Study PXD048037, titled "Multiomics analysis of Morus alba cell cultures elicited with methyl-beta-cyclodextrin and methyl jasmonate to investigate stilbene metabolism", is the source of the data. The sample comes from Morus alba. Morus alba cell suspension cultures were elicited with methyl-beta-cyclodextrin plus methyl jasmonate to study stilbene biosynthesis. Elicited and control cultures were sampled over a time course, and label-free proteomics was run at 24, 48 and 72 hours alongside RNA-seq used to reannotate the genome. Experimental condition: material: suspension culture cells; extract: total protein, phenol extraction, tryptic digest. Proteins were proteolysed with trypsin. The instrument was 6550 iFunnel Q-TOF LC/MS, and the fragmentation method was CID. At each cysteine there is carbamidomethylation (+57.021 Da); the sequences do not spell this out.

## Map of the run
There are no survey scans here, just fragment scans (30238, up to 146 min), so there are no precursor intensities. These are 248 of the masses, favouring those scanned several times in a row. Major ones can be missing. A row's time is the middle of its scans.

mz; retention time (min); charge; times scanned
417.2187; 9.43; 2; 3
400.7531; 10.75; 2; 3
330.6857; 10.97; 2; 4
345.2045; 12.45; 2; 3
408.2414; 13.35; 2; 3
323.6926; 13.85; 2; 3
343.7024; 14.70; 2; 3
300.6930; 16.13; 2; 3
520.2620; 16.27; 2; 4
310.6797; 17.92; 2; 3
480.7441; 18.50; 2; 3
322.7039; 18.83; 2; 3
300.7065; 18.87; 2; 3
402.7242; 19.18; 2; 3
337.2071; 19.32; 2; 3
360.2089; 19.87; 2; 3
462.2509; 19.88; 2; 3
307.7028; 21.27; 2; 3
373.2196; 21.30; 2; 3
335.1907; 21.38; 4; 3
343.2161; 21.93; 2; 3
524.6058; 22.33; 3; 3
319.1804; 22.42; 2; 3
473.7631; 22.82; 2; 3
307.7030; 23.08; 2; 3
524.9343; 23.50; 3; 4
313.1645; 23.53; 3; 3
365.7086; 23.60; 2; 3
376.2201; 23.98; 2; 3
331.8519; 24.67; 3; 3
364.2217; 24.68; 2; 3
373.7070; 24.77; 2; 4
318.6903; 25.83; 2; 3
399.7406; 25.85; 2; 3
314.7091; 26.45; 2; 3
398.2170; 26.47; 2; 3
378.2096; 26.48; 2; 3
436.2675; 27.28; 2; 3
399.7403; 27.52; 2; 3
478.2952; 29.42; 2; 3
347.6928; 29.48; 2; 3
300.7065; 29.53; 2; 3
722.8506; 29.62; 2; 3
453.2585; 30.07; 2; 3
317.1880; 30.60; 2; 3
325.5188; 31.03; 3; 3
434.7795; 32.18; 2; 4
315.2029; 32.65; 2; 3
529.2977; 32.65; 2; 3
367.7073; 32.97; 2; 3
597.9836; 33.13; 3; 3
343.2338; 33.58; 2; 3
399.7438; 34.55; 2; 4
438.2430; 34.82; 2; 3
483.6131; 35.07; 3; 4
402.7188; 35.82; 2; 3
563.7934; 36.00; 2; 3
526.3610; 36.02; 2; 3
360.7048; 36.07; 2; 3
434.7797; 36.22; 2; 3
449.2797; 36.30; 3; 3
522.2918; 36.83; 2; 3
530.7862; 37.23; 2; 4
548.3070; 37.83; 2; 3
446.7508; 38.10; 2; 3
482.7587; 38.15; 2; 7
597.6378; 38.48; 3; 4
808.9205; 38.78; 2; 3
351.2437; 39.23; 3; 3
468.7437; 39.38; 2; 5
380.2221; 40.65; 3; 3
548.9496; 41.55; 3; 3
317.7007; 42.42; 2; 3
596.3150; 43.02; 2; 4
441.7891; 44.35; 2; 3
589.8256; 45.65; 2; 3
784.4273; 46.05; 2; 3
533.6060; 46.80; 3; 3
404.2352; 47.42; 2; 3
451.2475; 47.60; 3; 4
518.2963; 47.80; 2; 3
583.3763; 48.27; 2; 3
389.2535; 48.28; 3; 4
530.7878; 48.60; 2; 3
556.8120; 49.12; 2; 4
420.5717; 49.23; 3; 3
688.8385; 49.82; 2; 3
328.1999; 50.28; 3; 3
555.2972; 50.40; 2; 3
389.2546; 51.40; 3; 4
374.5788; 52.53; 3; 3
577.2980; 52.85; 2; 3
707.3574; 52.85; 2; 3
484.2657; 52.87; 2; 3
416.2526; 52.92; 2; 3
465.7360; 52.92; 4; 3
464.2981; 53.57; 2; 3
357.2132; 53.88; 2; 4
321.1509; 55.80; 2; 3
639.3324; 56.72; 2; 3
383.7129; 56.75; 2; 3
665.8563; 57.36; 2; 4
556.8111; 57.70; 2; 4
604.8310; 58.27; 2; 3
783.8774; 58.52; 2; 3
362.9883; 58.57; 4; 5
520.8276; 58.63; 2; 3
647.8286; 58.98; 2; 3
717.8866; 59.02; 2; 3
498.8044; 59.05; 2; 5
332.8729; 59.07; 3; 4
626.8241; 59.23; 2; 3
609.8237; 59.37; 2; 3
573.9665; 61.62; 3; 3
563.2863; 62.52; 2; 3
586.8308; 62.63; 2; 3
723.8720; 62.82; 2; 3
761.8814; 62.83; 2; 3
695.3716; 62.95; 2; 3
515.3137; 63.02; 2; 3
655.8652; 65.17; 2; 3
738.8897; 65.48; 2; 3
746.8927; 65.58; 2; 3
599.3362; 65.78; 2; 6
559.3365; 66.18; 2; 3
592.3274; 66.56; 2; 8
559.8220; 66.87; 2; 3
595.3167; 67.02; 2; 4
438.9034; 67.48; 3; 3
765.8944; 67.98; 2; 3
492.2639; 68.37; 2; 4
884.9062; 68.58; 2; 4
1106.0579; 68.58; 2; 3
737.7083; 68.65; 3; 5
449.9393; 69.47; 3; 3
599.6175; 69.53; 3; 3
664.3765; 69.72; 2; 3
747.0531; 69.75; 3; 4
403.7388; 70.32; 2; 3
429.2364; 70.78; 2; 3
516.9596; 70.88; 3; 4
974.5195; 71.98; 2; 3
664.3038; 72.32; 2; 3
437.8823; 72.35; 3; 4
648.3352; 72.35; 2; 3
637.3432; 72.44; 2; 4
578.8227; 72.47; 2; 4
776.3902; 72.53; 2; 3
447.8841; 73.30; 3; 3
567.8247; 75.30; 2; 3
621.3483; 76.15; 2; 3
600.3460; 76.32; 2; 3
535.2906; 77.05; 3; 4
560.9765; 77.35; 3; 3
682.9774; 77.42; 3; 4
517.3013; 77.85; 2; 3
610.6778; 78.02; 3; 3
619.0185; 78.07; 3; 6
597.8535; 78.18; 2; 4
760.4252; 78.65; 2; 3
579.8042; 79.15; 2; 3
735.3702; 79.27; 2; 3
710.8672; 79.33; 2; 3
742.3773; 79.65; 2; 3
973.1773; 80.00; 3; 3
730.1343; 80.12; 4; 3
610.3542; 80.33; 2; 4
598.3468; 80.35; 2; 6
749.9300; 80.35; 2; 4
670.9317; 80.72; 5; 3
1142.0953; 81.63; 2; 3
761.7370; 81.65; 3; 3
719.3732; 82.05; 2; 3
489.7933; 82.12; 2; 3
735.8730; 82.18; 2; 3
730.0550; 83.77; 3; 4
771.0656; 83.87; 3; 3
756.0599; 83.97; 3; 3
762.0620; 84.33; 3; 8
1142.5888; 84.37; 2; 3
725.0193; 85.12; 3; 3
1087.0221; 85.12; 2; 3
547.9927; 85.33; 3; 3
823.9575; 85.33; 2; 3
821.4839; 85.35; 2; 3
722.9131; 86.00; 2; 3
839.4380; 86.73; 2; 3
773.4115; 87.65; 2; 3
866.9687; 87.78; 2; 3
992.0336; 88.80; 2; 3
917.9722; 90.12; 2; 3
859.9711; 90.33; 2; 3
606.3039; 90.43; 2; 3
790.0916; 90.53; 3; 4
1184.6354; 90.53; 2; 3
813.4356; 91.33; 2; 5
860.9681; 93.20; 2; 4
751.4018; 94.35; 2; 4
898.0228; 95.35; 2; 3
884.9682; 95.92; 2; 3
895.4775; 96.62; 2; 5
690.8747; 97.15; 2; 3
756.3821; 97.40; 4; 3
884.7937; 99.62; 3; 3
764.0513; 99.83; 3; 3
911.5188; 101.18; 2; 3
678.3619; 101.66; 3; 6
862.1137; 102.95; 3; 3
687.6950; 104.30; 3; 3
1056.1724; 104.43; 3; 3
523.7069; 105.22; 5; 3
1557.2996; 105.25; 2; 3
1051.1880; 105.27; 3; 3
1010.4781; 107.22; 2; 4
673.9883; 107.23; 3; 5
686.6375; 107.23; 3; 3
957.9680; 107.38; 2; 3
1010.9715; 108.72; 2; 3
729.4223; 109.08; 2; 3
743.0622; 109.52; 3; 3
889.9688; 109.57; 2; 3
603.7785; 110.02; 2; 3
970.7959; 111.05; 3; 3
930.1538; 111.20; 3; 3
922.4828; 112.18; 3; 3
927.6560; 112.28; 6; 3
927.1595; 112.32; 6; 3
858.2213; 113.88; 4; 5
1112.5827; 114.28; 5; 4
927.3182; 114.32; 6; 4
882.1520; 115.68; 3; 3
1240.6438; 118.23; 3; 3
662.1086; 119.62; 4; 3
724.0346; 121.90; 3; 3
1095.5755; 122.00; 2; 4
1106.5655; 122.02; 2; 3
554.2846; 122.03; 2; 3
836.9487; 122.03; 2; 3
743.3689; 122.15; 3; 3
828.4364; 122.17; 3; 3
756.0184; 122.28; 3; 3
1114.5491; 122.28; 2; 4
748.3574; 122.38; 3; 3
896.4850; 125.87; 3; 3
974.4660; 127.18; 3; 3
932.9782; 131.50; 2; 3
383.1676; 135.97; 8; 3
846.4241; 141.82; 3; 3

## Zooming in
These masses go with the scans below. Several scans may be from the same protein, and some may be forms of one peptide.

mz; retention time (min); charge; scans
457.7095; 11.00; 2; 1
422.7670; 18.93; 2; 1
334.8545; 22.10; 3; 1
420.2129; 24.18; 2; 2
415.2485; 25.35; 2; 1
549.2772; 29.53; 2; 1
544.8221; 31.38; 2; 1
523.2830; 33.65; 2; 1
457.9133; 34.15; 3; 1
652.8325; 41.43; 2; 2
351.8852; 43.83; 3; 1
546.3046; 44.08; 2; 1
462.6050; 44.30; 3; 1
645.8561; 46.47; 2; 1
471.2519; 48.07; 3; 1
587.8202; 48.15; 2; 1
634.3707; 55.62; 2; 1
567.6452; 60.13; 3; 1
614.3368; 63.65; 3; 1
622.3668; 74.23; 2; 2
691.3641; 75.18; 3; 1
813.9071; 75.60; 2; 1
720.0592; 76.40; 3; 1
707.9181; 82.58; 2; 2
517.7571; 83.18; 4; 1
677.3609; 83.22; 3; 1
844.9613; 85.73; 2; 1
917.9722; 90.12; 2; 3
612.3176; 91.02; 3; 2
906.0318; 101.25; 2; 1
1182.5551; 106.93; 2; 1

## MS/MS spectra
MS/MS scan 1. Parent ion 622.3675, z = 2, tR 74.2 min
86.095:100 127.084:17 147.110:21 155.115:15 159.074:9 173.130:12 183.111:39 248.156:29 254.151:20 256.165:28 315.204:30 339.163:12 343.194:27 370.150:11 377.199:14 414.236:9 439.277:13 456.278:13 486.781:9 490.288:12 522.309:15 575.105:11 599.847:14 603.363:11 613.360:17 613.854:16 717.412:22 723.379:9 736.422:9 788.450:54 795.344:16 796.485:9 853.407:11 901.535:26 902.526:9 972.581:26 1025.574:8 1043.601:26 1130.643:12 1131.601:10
Fragment matches:
| m/z | ion |
|---|---|
| 147.110 | y1 |
| 248.156 | y2 |
| 377.199 | y3 |
| 490.288 | y4 |
| 603.363 | y5 |
| 717.412 | y6 |
| 788.450 | y7 |
| 901.535 | y8 |
| 972.581 | y9 |
| 486.781 | y9++ |
| 1043.601 | y10 |
| 522.309 | y10++ |
| 1130.643 | y11 |
| 343.194 | b4 |
| 456.278 | b5 |
| 1025.574 | y10-H2O |
| 183.111 | b2-H2O |
| 254.151 | b3-H2O |
| 736.422 | b8-H2O |
| 173.130 | a2 |
| 613.360 | precursor-H2O++ |
| 613.854 | precursor-NH3++ |
| 159.074 | int. SA |
| 256.165 | int. AAI |
| 86.095 | imm L/I |
Best hit: LSAAIANILETK (prob. 99%)
Source protein: Macrophage migration inhibitory factor-like protein (L484_009492, W9RBD8, Morus notabilis)

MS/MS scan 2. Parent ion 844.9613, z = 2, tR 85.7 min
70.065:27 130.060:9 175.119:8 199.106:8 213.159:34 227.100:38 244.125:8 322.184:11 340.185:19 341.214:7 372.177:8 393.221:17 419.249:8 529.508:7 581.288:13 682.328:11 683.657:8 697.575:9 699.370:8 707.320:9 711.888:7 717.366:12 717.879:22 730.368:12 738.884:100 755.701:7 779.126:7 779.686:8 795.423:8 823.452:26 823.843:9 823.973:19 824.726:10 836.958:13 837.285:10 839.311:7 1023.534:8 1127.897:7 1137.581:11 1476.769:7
Fragment matches:
| m/z | ion |
|---|---|
| 175.119 | y1 |
| 322.184 | y2 |
| 393.221 | y3 |
| 581.288 | y5 |
| 682.328 | y6 |
| 795.423 | y7 |
| 1023.534 | y9 |
| 1137.581 | y10 |
| 1476.769 | y13 |
| 738.884 | y13++ |
| 213.159 | b2 |
| 730.368 | y13-NH3++ |
| 199.106 | int. PE-CO |
| 227.100 | int. PE |
| 340.185 | int. LPE |
| 70.065 | imm P |
Best hit: VLPELNGK[+43.0058]LTGMAFR (prob. 85%)
Source protein: Glyceraldehyde-3-phosphate dehydrogenase (L484_023933, W9R0D7, Morus notabilis)

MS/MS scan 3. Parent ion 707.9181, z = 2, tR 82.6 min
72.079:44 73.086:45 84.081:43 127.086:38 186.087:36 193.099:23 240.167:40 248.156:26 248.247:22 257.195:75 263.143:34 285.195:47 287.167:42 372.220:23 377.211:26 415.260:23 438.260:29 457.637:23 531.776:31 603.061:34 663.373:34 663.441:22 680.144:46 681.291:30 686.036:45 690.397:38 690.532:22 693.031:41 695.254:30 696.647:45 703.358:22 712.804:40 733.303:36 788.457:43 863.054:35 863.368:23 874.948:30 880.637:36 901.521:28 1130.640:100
Fragment matches:
| m/z | ion |
|---|---|
| 248.156 | y2 |
| 788.457 | y7 |
| 901.521 | y8 |
| 1130.640 | y11 |
| 285.195 | b2 |
| 372.220 | b3 |
| 257.195 | a2 |
| 84.081 | imm K-NH3 |
Best hit: K[+43.0058]LSAAIANILETK (prob. 40%)
Source protein: Macrophage migration inhibitory factor-like protein (L484_009492, W9RBD8, Morus notabilis), if the peptide is right

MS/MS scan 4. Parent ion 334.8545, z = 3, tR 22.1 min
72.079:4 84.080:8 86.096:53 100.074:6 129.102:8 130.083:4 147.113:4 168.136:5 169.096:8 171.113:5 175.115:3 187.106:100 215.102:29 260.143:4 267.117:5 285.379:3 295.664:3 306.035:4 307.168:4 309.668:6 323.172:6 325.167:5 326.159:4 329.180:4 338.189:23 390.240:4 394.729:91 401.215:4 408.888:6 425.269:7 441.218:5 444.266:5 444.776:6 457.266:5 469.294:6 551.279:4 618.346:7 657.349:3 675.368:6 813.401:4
Fragment matches:
| m/z | ion |
|---|---|
| 147.113 | y1 |
| 618.346 | y5 |
| 675.368 | y6 |
| 338.189 | y6++ |
| 394.729 | y7++ |
| 444.266 | y8++ |
| 215.102 | b2 |
| 129.102 | y1-H2O |
| 657.349 | y6-H2O |
| 187.106 | a2 |
| 329.180 | precursor-NH3+++ |
| 171.113 | int. LG |
| 72.079 | imm V |
| 84.080 | imm K-NH3 |
| 86.096 | imm L/I |
Best hit: DVLGDKVEK (prob. 99%)
Source protein: Heat shock cognate protein 80 (L484_020213, W9RXY8, Morus notabilis)

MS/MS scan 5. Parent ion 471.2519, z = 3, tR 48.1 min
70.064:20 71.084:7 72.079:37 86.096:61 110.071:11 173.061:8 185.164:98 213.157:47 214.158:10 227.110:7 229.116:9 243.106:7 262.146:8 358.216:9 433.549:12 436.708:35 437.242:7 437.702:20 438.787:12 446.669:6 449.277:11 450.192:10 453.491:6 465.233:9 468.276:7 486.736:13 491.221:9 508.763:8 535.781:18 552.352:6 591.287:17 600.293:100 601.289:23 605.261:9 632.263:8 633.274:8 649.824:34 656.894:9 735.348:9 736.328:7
Fragment matches:
| m/z | ion |
|---|---|
| 735.348 | y7 |
| 436.708 | y8++ |
| 535.781 | y10++ |
| 600.293 | y11++ |
| 649.824 | y12++ |
| 213.157 | b2 |
| 591.287 | y11-H2O++ |
| 185.164 | a2 |
| 72.079 | imm V |
| 86.096 | imm L/I |
| 110.071 | imm H |
Best hit: LVEVVHGDISGMR (prob. 90%)
Source protein: Protein ELC (L484_024010, W9RB65, Morus notabilis)

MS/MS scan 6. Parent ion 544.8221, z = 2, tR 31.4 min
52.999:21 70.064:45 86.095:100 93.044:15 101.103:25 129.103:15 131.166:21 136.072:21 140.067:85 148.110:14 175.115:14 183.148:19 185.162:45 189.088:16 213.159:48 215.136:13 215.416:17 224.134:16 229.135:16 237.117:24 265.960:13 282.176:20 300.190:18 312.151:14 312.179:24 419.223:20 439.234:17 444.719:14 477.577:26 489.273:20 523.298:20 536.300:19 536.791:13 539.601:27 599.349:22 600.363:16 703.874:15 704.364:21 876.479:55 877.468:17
Fragment matches: -
Best hit: no peptide assigned

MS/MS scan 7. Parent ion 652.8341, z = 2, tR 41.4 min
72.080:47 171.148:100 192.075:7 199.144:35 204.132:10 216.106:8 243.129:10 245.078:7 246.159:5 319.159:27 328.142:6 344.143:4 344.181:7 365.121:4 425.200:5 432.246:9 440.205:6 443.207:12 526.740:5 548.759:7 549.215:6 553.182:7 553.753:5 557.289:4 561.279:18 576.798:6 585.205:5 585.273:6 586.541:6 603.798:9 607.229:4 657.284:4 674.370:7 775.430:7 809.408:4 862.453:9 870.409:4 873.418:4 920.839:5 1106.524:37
Fragment matches:
| m/z | ion |
|---|---|
| 204.132 | y2 |
| 319.159 | y3 |
| 432.246 | y4 |
| 561.279 | y5 |
| 674.370 | y6 |
| 775.430 | y7 |
| 862.453 | y8 |
| 1106.524 | y10 |
| 199.144 | b2 |
| 443.207 | b4 |
| 873.418 | b8 |
| 425.200 | b4-H2O |
| 171.148 | a2 |
| 245.078 | int. DE |
| 344.143 | int. VDE |
| 344.181 | int. TLE |
| 72.080 | imm V |
Best hit: VVDESTLEIN[+0.9840]GK (prob. 98%)
Source protein: Glyceraldehyde-3-phosphate dehydrogenase (L484_023933, W9R0D7, Morus notabilis)

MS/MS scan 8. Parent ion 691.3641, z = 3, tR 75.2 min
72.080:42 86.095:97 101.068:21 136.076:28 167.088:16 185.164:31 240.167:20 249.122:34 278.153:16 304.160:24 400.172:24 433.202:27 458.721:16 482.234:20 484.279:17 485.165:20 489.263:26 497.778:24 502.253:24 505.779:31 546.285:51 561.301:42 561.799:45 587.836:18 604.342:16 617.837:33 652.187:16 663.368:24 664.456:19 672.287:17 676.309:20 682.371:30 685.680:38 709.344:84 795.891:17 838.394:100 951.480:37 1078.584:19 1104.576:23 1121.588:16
Fragment matches:
| m/z | ion |
|---|---|
| 304.160 | y2 |
| 433.202 | y3 |
| 546.285 | y4 |
| 709.344 | y5 |
| 838.394 | y6 |
| 951.480 | y7 |
| 1121.588 | b9 |
| 561.301 | b9++ |
| 617.837 | b10++ |
| 682.371 | b11++ |
| 795.891 | y12-NH3++ |
| 1104.576 | b9-NH3 |
| 685.680 | precursor-NH3+++ |
| 86.095 | imm L/I |
| 136.076 | imm Y |
| 561.799 | b9++ 13C |
Best hit: ITLHLK[+43.0058]EDQLEYLEER (prob. 30%)
Source protein: Heat shock cognate protein 80 (L484_020213, W9RXY8, Morus notabilis), if the peptide is right

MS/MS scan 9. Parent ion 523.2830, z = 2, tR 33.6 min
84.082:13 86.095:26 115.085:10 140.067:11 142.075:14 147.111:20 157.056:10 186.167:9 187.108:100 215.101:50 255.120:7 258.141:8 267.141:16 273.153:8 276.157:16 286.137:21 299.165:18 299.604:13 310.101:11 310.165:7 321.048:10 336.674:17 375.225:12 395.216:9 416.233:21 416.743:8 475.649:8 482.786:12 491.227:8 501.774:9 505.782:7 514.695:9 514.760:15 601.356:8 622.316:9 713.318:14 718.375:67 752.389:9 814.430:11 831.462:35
Against scan 4, the neutral mass is about 43.01 Da heavier. Shared peaks include scan 4's b2 and y1. Shifted by that mass, divided by the ion's charge: scan 4's y6 to 718.375, y7++ to 416.233.
Fragment matches:
| m/z | ion |
|---|---|
| 147.111 | y1 |
| 276.157 | y2 |
| 375.225 | y3 |
| 718.375 | y6 |
| 831.462 | y7 |
| 416.233 | y7++ |
| 215.101 | b2 |
| 258.141 | y2-H2O |
| 814.430 | y7-NH3 |
| 752.389 | b7-H2O |
| 187.108 | a2 |
| 514.760 | precursor-NH3++ |
| 84.082 | imm K-NH3 |
| 86.095 | imm L/I |
Best hit: DVLGDK[+43.0058]VEK (prob. 85%)
Source protein: Heat shock cognate protein 80 (L484_020213, W9RXY8, Morus notabilis)

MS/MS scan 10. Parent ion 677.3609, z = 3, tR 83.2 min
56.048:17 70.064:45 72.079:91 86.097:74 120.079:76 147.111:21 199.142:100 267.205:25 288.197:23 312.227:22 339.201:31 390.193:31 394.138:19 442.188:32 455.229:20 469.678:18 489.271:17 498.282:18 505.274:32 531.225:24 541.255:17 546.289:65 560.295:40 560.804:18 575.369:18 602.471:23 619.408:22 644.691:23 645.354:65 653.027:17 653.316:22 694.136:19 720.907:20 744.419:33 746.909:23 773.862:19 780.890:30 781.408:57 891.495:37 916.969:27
Fragment matches:
| m/z | ion |
|---|---|
| 147.111 | y1 |
| 390.193 | y3 |
| 489.271 | y4 |
| 546.289 | y5 |
| 645.354 | y6 |
| 744.419 | y7 |
| 891.495 | y8 |
| 560.295 | y10++ |
| 780.890 | y15++ |
| 199.142 | b2 |
| 312.227 | b3 |
| 442.188 | int. PSADA |
| 70.064 | imm P |
| 72.079 | imm V |
| 86.097 | imm L/I |
| 120.079 | imm F |
Best hit: VVISAPSADAPMFVVGVNEK (prob. 99%)
Source protein: Glyceraldehyde-3-phosphate dehydrogenase (L484_023933, W9R0D7, Morus notabilis)

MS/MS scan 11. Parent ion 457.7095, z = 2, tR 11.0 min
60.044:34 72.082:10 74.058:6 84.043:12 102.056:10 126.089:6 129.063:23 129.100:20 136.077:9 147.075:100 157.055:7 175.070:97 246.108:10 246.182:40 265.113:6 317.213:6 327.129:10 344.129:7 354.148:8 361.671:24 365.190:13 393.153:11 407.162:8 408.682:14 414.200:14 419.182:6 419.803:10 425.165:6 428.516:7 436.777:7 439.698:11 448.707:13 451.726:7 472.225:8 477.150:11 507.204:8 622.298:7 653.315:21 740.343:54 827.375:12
Fragment matches:
| m/z | ion |
|---|---|
| 246.182 | y2 |
| 653.315 | y5 |
| 740.343 | y6 |
| 827.375 | y7 |
| 414.200 | y7++ |
| 175.070 | b2 |
| 425.165 | b4 |
| 129.100 | y1-H2O |
| 361.671 | y6-H2O++ |
| 407.162 | b4-H2O |
| 60.044 | a1 |
| 147.075 | a2 |
| 448.707 | precursor-H2O++ |
| 507.204 | int. YEDV |
| 72.082 | imm V |
| 84.043 | imm E-H2O |
| 136.077 | imm Y |
Best hit: SSSYEDVK (prob. 99%)
Source protein: Glyceraldehyde-3-phosphate dehydrogenase (L484_023933, W9R0D7, Morus notabilis)

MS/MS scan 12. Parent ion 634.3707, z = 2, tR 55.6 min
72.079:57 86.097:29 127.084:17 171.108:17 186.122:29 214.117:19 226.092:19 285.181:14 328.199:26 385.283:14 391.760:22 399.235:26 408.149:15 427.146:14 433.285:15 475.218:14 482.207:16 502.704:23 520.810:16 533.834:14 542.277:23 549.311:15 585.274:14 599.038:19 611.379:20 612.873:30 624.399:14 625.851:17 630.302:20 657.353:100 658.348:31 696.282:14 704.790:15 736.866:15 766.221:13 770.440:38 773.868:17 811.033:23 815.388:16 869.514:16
Fragment matches:
| m/z | ion |
|---|---|
| 657.353 | y6 |
| 770.440 | y7 |
| 869.514 | y8 |
| 520.810 | y9++ |
| 549.311 | y10++ |
| 399.235 | b4 |
| 611.379 | b6 |
| 186.122 | y2-H2O |
| 625.851 | precursor-NH3++ |
| 328.199 | int. VGK[+43.0058] |
| 72.079 | imm V |
| 86.097 | imm L/I |
Best hit: AVGK[+43.0058]VLPELNGK (prob. 30%)
Source protein: Glyceraldehyde-3-phosphate dehydrogenase (L484_023933, W9R0D7, Morus notabilis), if the peptide is right

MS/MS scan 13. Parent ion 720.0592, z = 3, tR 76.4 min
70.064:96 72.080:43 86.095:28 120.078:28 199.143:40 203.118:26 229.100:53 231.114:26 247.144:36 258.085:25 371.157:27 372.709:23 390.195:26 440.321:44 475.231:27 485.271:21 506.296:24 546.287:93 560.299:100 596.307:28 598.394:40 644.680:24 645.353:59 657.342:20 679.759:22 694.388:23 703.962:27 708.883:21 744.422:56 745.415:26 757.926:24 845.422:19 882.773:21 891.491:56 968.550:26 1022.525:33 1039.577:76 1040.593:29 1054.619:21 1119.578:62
Against scan 10, the neutral mass is about 128.09 Da heavier. Recurring here: scan 10's y3, y5, y6, y7, y8 and y10++. Shifted by that mass: that scan's b3 to 440.321 (b4 here).
Fragment matches:
| m/z | ion |
|---|---|
| 390.195 | y3 |
| 546.287 | y5 |
| 645.353 | y6 |
| 744.422 | y7 |
| 372.709 | y7++ |
| 891.491 | y8 |
| 1022.525 | y9 |
| 1119.578 | y10 |
| 560.299 | y10++ |
| 440.321 | b4 |
| 598.394 | b6 |
| 968.550 | b10 |
| 1039.577 | b11 |
| 199.143 | int. VV |
| 229.100 | int. PM |
| 247.144 | int. FV |
| 371.157 | int. PSAD |
| 70.064 | imm P |
| 72.080 | imm V |
| 86.095 | imm L/I |
| 120.078 | imm F |
Best hit: KVVISAPSADAPMFVVGVNEK (prob. 99%)
Source protein: Glyceraldehyde-3-phosphate dehydrogenase (L484_023933, W9R0D7, Morus notabilis)

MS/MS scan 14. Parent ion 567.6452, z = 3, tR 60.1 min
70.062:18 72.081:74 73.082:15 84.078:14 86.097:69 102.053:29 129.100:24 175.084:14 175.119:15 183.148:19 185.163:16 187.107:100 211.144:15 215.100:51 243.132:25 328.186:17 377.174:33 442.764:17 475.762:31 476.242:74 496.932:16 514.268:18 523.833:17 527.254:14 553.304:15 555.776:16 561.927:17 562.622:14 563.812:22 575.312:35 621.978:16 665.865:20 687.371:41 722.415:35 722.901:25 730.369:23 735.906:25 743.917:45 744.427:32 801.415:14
Compared with scan 4, the neutral mass is about 698.37 Da heavier. Recurring here: that scan's b2. Moved by the same mass, divided by the ion's charge: that scan's y6++ to 687.371 (y12++ here), y7++ to 743.917 (y13++ here).
Fragment matches:
| m/z | ion |
|---|---|
| 175.119 | y1 |
| 377.174 | y3 |
| 476.242 | y4 |
| 575.312 | y5 |
| 687.371 | y12++ |
| 743.917 | y13++ |
| 215.100 | b2 |
| 328.186 | b3 |
| 514.268 | b9++ |
| 563.812 | b10++ |
| 187.107 | a2 |
| 72.081 | imm V |
| 86.097 | imm L/I |
Best hit: DVLGDKVEK[+43.0058]VVVSDR (prob. 70%); else DVLGDK[+43.0058]VEKVVVSDR (prob. 10%)
Source protein: Heat shock cognate protein 80 (L484_020213, W9RXY8, Morus notabilis)

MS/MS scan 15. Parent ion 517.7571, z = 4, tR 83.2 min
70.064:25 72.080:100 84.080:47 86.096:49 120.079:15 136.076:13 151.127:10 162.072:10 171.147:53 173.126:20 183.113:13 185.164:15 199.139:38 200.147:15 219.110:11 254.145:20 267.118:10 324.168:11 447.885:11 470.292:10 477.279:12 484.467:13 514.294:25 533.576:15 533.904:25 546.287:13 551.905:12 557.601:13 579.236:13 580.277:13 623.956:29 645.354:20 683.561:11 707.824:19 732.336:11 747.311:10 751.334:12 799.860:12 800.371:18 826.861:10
Fragment matches:
| m/z | ion |
|---|---|
| 546.287 | y5 |
| 645.354 | y6 |
| 707.824 | y13++ |
| 751.334 | y14++ |
| 799.860 | y15++ |
| 470.292 | b5 |
| 826.861 | y16-NH3++ |
| 171.147 | a2 |
| 70.064 | imm P |
| 72.080 | imm V |
| 84.080 | imm K-NH3 |
| 86.096 | imm L/I |
| 120.079 | imm F |
Best hit: VVISAPSADAPMFVVGVNEK with a calcium ion in place of two protons (+37.947 Da) (unlocalised) (prob. 40%)
Source protein: Glyceraldehyde-3-phosphate dehydrogenase (L484_023933, W9R0D7, Morus notabilis), if the peptide is right

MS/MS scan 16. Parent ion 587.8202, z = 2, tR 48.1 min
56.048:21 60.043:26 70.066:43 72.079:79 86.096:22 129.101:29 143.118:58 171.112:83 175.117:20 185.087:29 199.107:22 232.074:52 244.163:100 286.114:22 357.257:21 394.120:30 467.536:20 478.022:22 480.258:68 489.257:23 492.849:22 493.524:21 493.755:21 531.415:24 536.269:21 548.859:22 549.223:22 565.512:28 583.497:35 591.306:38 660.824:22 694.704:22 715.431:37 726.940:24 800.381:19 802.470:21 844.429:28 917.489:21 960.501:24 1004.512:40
Fragment matches:
| m/z | ion |
|---|---|
| 244.163 | y2 |
| 715.431 | y7 |
| 802.470 | y8 |
| 917.489 | y9 |
| 1004.512 | y10 |
| 171.112 | b2 |
| 129.101 | y1-H2O |
| 493.755 | y10-H2O++ |
| 800.381 | b9-H2O |
| 143.118 | a2 |
| 60.043 | imm S |
| 70.066 | imm P |
| 86.096 | imm L/I |
Best hit: GLSDSGITSIPK (prob. 90%)
Source protein: 1-aminocyclopropane-1-carboxylate oxidase-1-like protein (L484_019158, W9RGR3, Morus notabilis)

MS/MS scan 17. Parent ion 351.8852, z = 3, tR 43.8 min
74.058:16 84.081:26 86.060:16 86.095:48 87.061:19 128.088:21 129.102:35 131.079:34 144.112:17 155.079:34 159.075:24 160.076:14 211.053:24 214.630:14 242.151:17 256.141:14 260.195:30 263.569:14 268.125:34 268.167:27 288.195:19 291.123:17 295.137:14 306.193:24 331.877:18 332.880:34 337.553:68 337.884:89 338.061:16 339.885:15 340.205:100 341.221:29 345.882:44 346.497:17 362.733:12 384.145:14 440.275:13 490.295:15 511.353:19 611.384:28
Fragment matches:
| m/z | ion |
|---|---|
| 260.195 | y2 |
| 611.384 | y5 |
| 306.193 | y5++ |
| 362.733 | y6++ |
| 159.075 | b2 |
| 129.102 | y1-H2O |
| 490.295 | y8-NH3++ |
| 131.079 | a2 |
| 345.882 | precursor-H2O+++ |
| 84.081 | imm K-NH3 |
| 86.095 | imm L/I |
Best hit: GTK[+43.0058]ITLHLK (prob. 85%)
Source protein: Heat shock cognate protein 80 (L484_020213, W9RXY8, Morus notabilis)

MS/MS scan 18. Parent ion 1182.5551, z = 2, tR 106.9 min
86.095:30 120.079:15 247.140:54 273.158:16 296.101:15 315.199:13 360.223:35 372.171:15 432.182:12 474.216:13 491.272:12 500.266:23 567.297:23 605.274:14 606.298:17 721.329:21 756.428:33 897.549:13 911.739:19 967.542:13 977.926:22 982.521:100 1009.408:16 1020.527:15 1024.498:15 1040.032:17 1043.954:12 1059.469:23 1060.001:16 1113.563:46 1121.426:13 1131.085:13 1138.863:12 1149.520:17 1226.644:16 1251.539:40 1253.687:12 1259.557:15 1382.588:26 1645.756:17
Fragment matches:
| m/z | ion |
|---|---|
| 756.428 | y6 |
| 982.521 | y8 |
| 1113.563 | y9 |
| 1226.644 | y10 |
| 1059.469 | y17++ |
| 247.140 | b2 |
| 360.223 | b3 |
| 491.272 | b4 |
| 606.298 | b5 |
| 1009.408 | b8 |
| 1251.539 | b10 |
| 1382.588 | b11 |
| 1121.426 | b9-NH3 |
| 86.095 | imm L/I |
| 120.079 | imm F |
Best hit: VFIMDNCEELMPEYLSFVK (prob. 99%)
Source protein: Heat shock cognate protein 80 (L484_020213, W9RXY8, Morus notabilis)

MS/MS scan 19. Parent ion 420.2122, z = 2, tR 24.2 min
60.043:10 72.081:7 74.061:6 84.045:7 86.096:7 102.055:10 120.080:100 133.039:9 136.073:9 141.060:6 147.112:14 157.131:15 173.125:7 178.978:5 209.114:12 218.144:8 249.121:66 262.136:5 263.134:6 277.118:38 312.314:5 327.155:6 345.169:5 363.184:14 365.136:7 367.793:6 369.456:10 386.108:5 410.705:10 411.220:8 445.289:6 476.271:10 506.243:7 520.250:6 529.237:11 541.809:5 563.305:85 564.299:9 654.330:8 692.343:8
Fragment matches:
| m/z | ion |
|---|---|
| 147.112 | y1 |
| 262.136 | y2 |
| 363.184 | y3 |
| 476.271 | y4 |
| 563.305 | y5 |
| 692.343 | y6 |
| 277.118 | b2 |
| 249.121 | a2 |
| 60.043 | imm S |
| 84.045 | imm E-H2O |
| 86.096 | imm L/I |
| 102.055 | imm E |
| 120.080 | imm F |
Best hit: FESLTDK (prob. 98%)
Source protein: Heat shock cognate protein 80 (L484_020213, W9RXY8, Morus notabilis)

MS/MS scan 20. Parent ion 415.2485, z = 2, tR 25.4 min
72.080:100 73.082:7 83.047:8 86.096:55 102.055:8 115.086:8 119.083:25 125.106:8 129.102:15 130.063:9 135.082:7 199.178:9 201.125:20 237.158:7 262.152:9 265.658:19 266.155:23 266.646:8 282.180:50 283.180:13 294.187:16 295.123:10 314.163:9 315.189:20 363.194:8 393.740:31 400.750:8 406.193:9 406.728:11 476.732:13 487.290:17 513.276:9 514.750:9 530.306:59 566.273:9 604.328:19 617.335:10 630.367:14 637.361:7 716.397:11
Fragment matches:
| m/z | ion |
|---|---|
| 262.152 | y2 |
| 530.306 | y4 |
| 265.658 | y4++ |
| 315.189 | y5++ |
| 716.397 | y6 |
| 201.125 | b2 |
| 513.276 | y4-NH3 |
| 282.180 | b3-H2O |
| 637.361 | b6-H2O |
| 406.728 | precursor-NH3++ |
| 72.080 | imm V |
| 86.096 | imm L/I |
| 73.082 | imm V 13C |
Best hit: LSVPK[+43.0058]SR (prob. 85%)
Source protein: Macrophage migration inhibitory factor-like protein (L484_009492, W9RBD8, Morus notabilis)

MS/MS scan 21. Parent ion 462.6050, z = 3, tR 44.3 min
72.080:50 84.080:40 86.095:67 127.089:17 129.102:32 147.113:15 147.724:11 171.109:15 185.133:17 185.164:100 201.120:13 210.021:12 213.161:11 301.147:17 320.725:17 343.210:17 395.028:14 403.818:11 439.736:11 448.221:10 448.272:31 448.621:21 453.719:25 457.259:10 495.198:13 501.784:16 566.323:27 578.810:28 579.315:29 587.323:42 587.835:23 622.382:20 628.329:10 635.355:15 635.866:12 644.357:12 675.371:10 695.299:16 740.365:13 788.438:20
Fragment matches:
| m/z | ion |
|---|---|
| 147.113 | y1 |
| 675.371 | y6 |
| 788.438 | y7 |
| 501.784 | y9++ |
| 587.323 | y10++ |
| 213.161 | b2 |
| 129.102 | y1-H2O |
| 578.810 | y10-NH3++ |
| 635.355 | y11-NH3++ |
| 185.164 | a2 |
| 72.080 | imm V |
| 84.080 | imm K-NH3 |
| 86.095 | imm L/I |
| 579.315 | y10-NH3++ 13C |
Best hit: VIK[+43.0058]DVLGDKVEK (prob. 40%)
Source protein: Heat shock cognate protein 80 (L484_020213, W9RXY8, Morus notabilis), if the peptide is right

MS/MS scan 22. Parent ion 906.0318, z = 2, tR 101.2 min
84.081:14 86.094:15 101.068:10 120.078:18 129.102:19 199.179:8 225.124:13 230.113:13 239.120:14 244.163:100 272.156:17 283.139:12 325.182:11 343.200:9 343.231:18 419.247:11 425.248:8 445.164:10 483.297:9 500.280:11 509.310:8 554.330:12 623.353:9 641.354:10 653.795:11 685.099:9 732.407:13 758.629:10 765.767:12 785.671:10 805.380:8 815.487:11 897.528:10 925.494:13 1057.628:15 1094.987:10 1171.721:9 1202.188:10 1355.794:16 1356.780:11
Compared with scan 1, this peptide measures about 567.33 Da heavier. The peaks in common include scan 1's b4. Moved by the same mass: scan 1's y2 to 815.487 (y7 here), y4 to 1057.628 (y9 here), y7 to 1355.794 (y12 here).
Fragment matches:
| m/z | ion |
|---|---|
| 244.163 | y2 |
| 343.231 | y3 |
| 815.487 | y7 |
| 1057.628 | y9 |
| 1355.794 | y12 |
| 272.156 | b3 |
| 343.200 | b4 |
| 641.354 | b7 |
| 129.102 | y1-H2O |
| 325.182 | b4-H2O |
| 509.310 | b6-H2O |
| 623.353 | b7-H2O |
| 897.528 | precursor-NH3++ |
| 230.113 | int. SAA |
| 84.081 | imm K-NH3 |
| 86.094 | imm L/I |
Best hit: LSAAIANILETK[+43.0058]LSVPK (prob. 85%)
Source protein: Macrophage migration inhibitory factor-like protein (L484_009492, W9RBD8, Morus notabilis)

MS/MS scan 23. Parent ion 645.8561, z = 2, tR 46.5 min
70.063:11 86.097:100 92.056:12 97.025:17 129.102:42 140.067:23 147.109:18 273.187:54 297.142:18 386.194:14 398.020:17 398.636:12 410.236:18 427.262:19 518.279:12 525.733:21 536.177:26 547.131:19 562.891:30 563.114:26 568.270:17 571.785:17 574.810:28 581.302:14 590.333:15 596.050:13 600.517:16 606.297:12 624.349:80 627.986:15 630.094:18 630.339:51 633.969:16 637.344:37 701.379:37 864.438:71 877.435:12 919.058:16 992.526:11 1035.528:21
Fragment matches:
| m/z | ion |
|---|---|
| 147.109 | y1 |
| 630.339 | y6 |
| 701.379 | y7 |
| 864.438 | y8 |
| 1035.528 | y9 |
| 518.279 | y9++ |
| 574.810 | y10++ |
| 427.262 | b4 |
| 590.333 | b5 |
| 877.435 | b8 |
| 129.102 | y1-H2O |
| 410.236 | b4-NH3 |
| 637.344 | precursor-NH3++ |
| 70.063 | imm P |
| 86.097 | imm L/I |
Best hit: AAIK[+43.0058]YASEGPLK (prob. 90%)
Source protein: Glyceraldehyde-3-phosphate dehydrogenase (L484_023933, W9R0D7, Morus notabilis)

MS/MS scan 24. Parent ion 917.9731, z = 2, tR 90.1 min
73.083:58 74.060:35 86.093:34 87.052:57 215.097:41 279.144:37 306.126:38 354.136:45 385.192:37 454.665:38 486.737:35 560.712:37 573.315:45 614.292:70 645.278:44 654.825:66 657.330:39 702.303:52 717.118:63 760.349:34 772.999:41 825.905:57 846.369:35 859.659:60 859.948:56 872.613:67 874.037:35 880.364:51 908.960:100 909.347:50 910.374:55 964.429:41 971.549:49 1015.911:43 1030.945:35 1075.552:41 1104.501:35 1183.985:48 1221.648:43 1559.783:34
Fragment matches:
| m/z | ion |
|---|---|
| 971.549 | y8 |
| 1221.648 | y10 |
| 354.136 | b3 |
| 614.292 | b5 |
| 1559.783 | b13 |
| 846.369 | b7-H2O |
| 908.960 | precursor-H2O++ |
| 86.093 | imm L/I |
Best hit: HSEFISYPISLWVEK (prob. 90%)
Source protein: Heat shock cognate protein 80 (L484_020213, W9RXY8, Morus notabilis)

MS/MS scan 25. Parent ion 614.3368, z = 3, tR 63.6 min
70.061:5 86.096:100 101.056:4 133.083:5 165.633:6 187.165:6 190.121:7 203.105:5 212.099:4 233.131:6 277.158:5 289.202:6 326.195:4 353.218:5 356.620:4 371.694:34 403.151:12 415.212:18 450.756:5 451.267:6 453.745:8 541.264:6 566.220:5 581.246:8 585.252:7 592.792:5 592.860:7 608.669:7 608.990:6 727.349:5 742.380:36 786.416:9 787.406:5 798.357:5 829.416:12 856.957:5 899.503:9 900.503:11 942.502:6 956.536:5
Fragment matches:
| m/z | ion |
|---|---|
| 742.380 | y6 |
| 371.694 | y6++ |
| 829.416 | y7 |
| 415.212 | y7++ |
| 942.502 | y8 |
| 451.267 | b4 |
| 786.416 | b7 |
| 899.503 | b8 |
| 86.096 | imm L/I |
Best hit: LTHVYTAILSPNNELR (prob. 90%)
Source protein: Calnexin homolog (L484_004691, W9S9M2, Morus notabilis)

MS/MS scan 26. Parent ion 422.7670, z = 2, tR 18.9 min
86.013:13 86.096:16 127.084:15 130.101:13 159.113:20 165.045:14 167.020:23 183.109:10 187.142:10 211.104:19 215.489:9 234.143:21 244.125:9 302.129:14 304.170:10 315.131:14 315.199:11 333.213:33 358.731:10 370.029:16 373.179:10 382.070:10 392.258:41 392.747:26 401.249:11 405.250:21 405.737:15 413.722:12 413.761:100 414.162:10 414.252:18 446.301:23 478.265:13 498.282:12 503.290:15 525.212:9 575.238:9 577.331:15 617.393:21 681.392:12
Fragment matches:
| m/z | ion |
|---|---|
| 234.143 | y2 |
| 333.213 | y3 |
| 446.301 | y4 |
| 617.393 | y5 |
| 358.731 | y6++ |
| 315.199 | y3-H2O |
| 211.104 | b2-NH3 |
| 681.392 | b6-NH3 |
| 413.761 | precursor-H2O++ |
| 414.252 | precursor-NH3++ |
| 86.096 | imm L/I |
Best hit: QVK[+43.0058]IVSK (prob. 90%)
Source protein: Glyceraldehyde-3-phosphate dehydrogenase (L484_023933, W9R0D7, Morus notabilis)

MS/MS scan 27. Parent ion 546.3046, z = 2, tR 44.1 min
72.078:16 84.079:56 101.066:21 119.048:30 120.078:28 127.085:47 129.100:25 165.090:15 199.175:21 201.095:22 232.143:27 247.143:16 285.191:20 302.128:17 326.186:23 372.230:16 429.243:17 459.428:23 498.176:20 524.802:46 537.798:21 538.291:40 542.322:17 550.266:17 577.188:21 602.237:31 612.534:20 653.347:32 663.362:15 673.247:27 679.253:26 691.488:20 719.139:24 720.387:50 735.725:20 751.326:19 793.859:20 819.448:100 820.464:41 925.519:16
Fragment matches:
| m/z | ion |
|---|---|
| 232.143 | y2 |
| 550.266 | y5 |
| 663.362 | y6 |
| 720.387 | y7 |
| 819.448 | y8 |
| 372.230 | b3 |
| 429.243 | b4 |
| 542.322 | b5 |
| 537.798 | precursor-NH3++ |
Best hit: TK[+43.0058]VGINGFGR (prob. 45%); else [+43.0058]-TKVGINGFGR (prob. 45%)
Source protein: Glyceraldehyde-3-phosphate dehydrogenase (L484_023933, W9R0D7, Morus notabilis)

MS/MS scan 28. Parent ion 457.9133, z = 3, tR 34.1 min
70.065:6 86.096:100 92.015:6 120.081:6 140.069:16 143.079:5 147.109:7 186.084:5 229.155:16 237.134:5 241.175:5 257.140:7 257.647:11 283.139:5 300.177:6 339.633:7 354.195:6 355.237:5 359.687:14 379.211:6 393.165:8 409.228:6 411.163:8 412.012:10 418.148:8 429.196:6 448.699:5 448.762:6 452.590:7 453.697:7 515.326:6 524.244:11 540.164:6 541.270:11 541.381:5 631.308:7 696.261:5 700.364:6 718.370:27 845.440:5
Fragment matches:
| m/z | ion |
|---|---|
| 718.370 | y8 |
| 359.687 | y8++ |
| 541.270 | b6 |
| 700.364 | y8-H2O |
| 411.163 | b5-NH3 |
| 524.244 | b6-NH3 |
| 70.065 | imm P |
| 86.096 | imm L/I |
Best hit: GAGQNIIPSSTGAAK (prob. 60%)
Source protein: Glyceraldehyde-3-phosphate dehydrogenase (L484_023933, W9R0D7, Morus notabilis), if the peptide is right

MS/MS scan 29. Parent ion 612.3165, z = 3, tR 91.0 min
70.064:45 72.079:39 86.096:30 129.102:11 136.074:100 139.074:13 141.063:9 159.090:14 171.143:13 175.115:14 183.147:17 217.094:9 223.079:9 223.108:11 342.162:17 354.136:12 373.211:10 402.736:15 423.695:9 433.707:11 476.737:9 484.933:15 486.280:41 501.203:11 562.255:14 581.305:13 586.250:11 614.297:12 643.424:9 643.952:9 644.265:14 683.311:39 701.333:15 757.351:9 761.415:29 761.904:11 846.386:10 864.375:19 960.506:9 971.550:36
Same neutral mass as scan 24, in a different charge state. Shared peaks include that scan's b3, b5 and y8.
Fragment matches:
| m/z | ion |
|---|---|
| 761.415 | y6 |
| 971.550 | y8 |
| 486.280 | y8++ |
| 354.136 | b3 |
| 501.203 | b4 |
| 614.297 | b5 |
| 701.333 | b6 |
| 864.375 | b7 |
| 129.102 | y1-H2O |
| 683.311 | b6-H2O |
| 342.162 | b6-H2O++ |
| 846.386 | b7-H2O |
| 423.695 | b7-H2O++ |
| 70.064 | imm P |
| 72.079 | imm V |
| 86.096 | imm L/I |
| 136.074 | imm Y |
| 159.090 | imm W |
Best hit: HSEFISYPISLWVEK (prob. 90%)
Source protein: Heat shock cognate protein 80 (L484_020213, W9RXY8, Morus notabilis)

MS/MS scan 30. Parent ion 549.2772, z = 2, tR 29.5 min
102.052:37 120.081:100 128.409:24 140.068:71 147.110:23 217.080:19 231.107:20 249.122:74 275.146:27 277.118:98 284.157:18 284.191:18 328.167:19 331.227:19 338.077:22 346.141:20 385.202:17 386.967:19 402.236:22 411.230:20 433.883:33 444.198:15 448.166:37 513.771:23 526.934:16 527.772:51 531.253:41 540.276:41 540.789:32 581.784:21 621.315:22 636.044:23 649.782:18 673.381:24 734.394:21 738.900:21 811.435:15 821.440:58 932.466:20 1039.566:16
Relative to scan 19, this peptide measures about 258.13 Da heavier. Shared peaks include that scan's b2 and y1. Shifted by that mass: that scan's y3 to 621.315 (y5 here), y4 to 734.394 (y6 here), y5 to 821.440 (y7 here).
Fragment matches:
| m/z | ion |
|---|---|
| 147.110 | y1 |
| 621.315 | y5 |
| 734.394 | y6 |
| 821.440 | y7 |
| 411.230 | y7++ |
| 277.118 | b2 |
| 932.466 | y8-H2O |
| 346.141 | b3-H2O |
| 249.122 | a2 |
| 540.276 | precursor-H2O++ |
| 217.080 | int. ES |
| 120.081 | imm F |
Best hit: FESLTDK[+43.0058]SK (prob. 75%); else FESLTDKSK[+43.0058] (prob. 15%)
Source protein: Heat shock cognate protein 80 (L484_020213, W9RXY8, Morus notabilis)

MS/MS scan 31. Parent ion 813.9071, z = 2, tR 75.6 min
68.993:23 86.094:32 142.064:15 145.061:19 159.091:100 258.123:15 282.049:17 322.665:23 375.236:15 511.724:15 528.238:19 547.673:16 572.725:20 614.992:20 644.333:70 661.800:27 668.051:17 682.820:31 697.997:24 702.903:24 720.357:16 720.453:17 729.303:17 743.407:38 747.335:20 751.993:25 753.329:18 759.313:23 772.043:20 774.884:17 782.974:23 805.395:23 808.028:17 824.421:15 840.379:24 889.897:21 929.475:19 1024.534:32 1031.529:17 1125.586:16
Fragment matches:
| m/z | ion |
|---|---|
| 375.236 | y3 |
| 824.421 | y6 |
| 1024.534 | y8 |
| 1125.586 | y9 |
| 145.061 | b2 |
| 805.395 | precursor-NH3++ |
| 86.094 | imm L/I |
Best hit: SGDELTSLK[+43.0058]DYVTR (prob. 35%)
Source protein: Heat shock cognate protein 80 (L484_020213, W9RXY8, Morus notabilis), if the peptide is right

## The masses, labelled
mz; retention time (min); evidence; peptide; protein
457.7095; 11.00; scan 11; SSSYEDVK; Glyceraldehyde-3-phosphate dehydrogenase (W9R0D7)
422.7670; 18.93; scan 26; QVK[+43.0058]IVSK; Glyceraldehyde-3-phosphate dehydrogenase (W9R0D7)
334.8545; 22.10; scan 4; DVLGDKVEK; Heat shock cognate protein 80 (W9RXY8)
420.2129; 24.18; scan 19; FESLTDK; Heat shock cognate protein 80 (W9RXY8)
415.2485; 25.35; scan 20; LSVPK[+43.0058]SR; Macrophage migration inhibitory factor-like protein (W9RBD8)
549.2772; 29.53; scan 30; FESLTDK[+43.0058]SK (site uncertain); Heat shock cognate protein 80 (W9RXY8)
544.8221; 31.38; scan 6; unknown; -
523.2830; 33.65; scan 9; DVLGDK[+43.0058]VEK; Heat shock cognate protein 80 (W9RXY8)
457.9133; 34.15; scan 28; GAGQNIIPSSTGAAK (uncertain); Glyceraldehyde-3-phosphate dehydrogenase (W9R0D7), if the peptide is right
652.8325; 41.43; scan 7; VVDESTLEIN[+0.9840]GK; Glyceraldehyde-3-phosphate dehydrogenase (W9R0D7)
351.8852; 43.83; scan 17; GTK[+43.0058]ITLHLK; Heat shock cognate protein 80 (W9RXY8)
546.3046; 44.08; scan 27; TK[+43.0058]VGINGFGR (site uncertain); Glyceraldehyde-3-phosphate dehydrogenase (W9R0D7)
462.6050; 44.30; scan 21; VIK[+43.0058]DVLGDKVEK (only a guess); Heat shock cognate protein 80 (W9RXY8), if the peptide is right
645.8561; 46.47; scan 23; AAIK[+43.0058]YASEGPLK; Glyceraldehyde-3-phosphate dehydrogenase (W9R0D7)
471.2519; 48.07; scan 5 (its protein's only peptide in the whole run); LVEVVHGDISGMR; Protein ELC (W9RB65) (rests on one peptide)
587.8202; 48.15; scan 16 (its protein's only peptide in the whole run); GLSDSGITSIPK; 1-aminocyclopropane-1-carboxylate oxidase-1-like protein (W9RGR3) (rests on one peptide)
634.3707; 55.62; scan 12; AVGK[+43.0058]VLPELNGK (only a guess); Glyceraldehyde-3-phosphate dehydrogenase (W9R0D7), if the peptide is right
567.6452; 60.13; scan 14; DVLGDKVEK[+43.0058]VVVSDR (site uncertain); Heat shock cognate protein 80 (W9RXY8)
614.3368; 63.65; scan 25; LTHVYTAILSPNNELR; Calnexin homolog (W9S9M2)
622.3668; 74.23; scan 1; LSAAIANILETK; Macrophage migration inhibitory factor-like protein (W9RBD8)
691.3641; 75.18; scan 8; ITLHLK[+43.0058]EDQLEYLEER (only a guess); Heat shock cognate protein 80 (W9RXY8), if the peptide is right
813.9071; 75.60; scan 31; SGDELTSLK[+43.0058]DYVTR (only a guess); Heat shock cognate protein 80 (W9RXY8), if the peptide is right
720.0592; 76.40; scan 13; KVVISAPSADAPMFVVGVNEK; Glyceraldehyde-3-phosphate dehydrogenase (W9R0D7)
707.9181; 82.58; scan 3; K[+43.0058]LSAAIANILETK (only a guess); Macrophage migration inhibitory factor-like protein (W9RBD8), if the peptide is right
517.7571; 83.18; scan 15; VVISAPSADAPMFVVGVNEK plus a calcium ion in place of two protons (+37.947 Da), site not determined (only a guess); Glyceraldehyde-3-phosphate dehydrogenase (W9R0D7), if the peptide is right
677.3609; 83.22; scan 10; VVISAPSADAPMFVVGVNEK; Glyceraldehyde-3-phosphate dehydrogenase (W9R0D7)
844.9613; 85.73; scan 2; VLPELNGK[+43.0058]LTGMAFR; Glyceraldehyde-3-phosphate dehydrogenase (W9R0D7)
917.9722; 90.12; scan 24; HSEFISYPISLWVEK; Heat shock cognate protein 80 (W9RXY8)
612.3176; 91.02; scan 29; HSEFISYPISLWVEK; Heat shock cognate protein 80 (W9RXY8)
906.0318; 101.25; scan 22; LSAAIANILETK[+43.0058]LSVPK; Macrophage migration inhibitory factor-like protein (W9RBD8)
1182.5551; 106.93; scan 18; VFIMDNCEELMPEYLSFVK; Heat shock cognate protein 80 (W9RXY8)

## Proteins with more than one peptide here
- Scans 1, 20 and 22: 3 peptides of Macrophage migration inhibitory factor-like protein (L484_009492, W9RBD8, Morus notabilis). These scans cover residues 38-56 of its 82 residues. Scan 3 may belong here too.
- Scans 2, 7, 10, 11, 13, 23, 26 and 27: 8 peptides of Glyceraldehyde-3-phosphate dehydrogenase (L484_023933, W9R0D7, Morus notabilis). These scans cover residues 104-113, 162-180, 219-239, 321-335 and 353-372 of its 440 residues. Scans 12, 15 and 28 may belong here too.
- Scans 4, 9, 14, 17, 18, 19, 24, 29 and 30: 7 peptides of Heat shock cognate protein 80 (L484_020213, W9RXY8, Morus notabilis). These scans cover residues 48-56, 171-179, 198-212, 339-357 and 548-562 of its 732 residues. Scans 8, 21 and 31 may belong here too.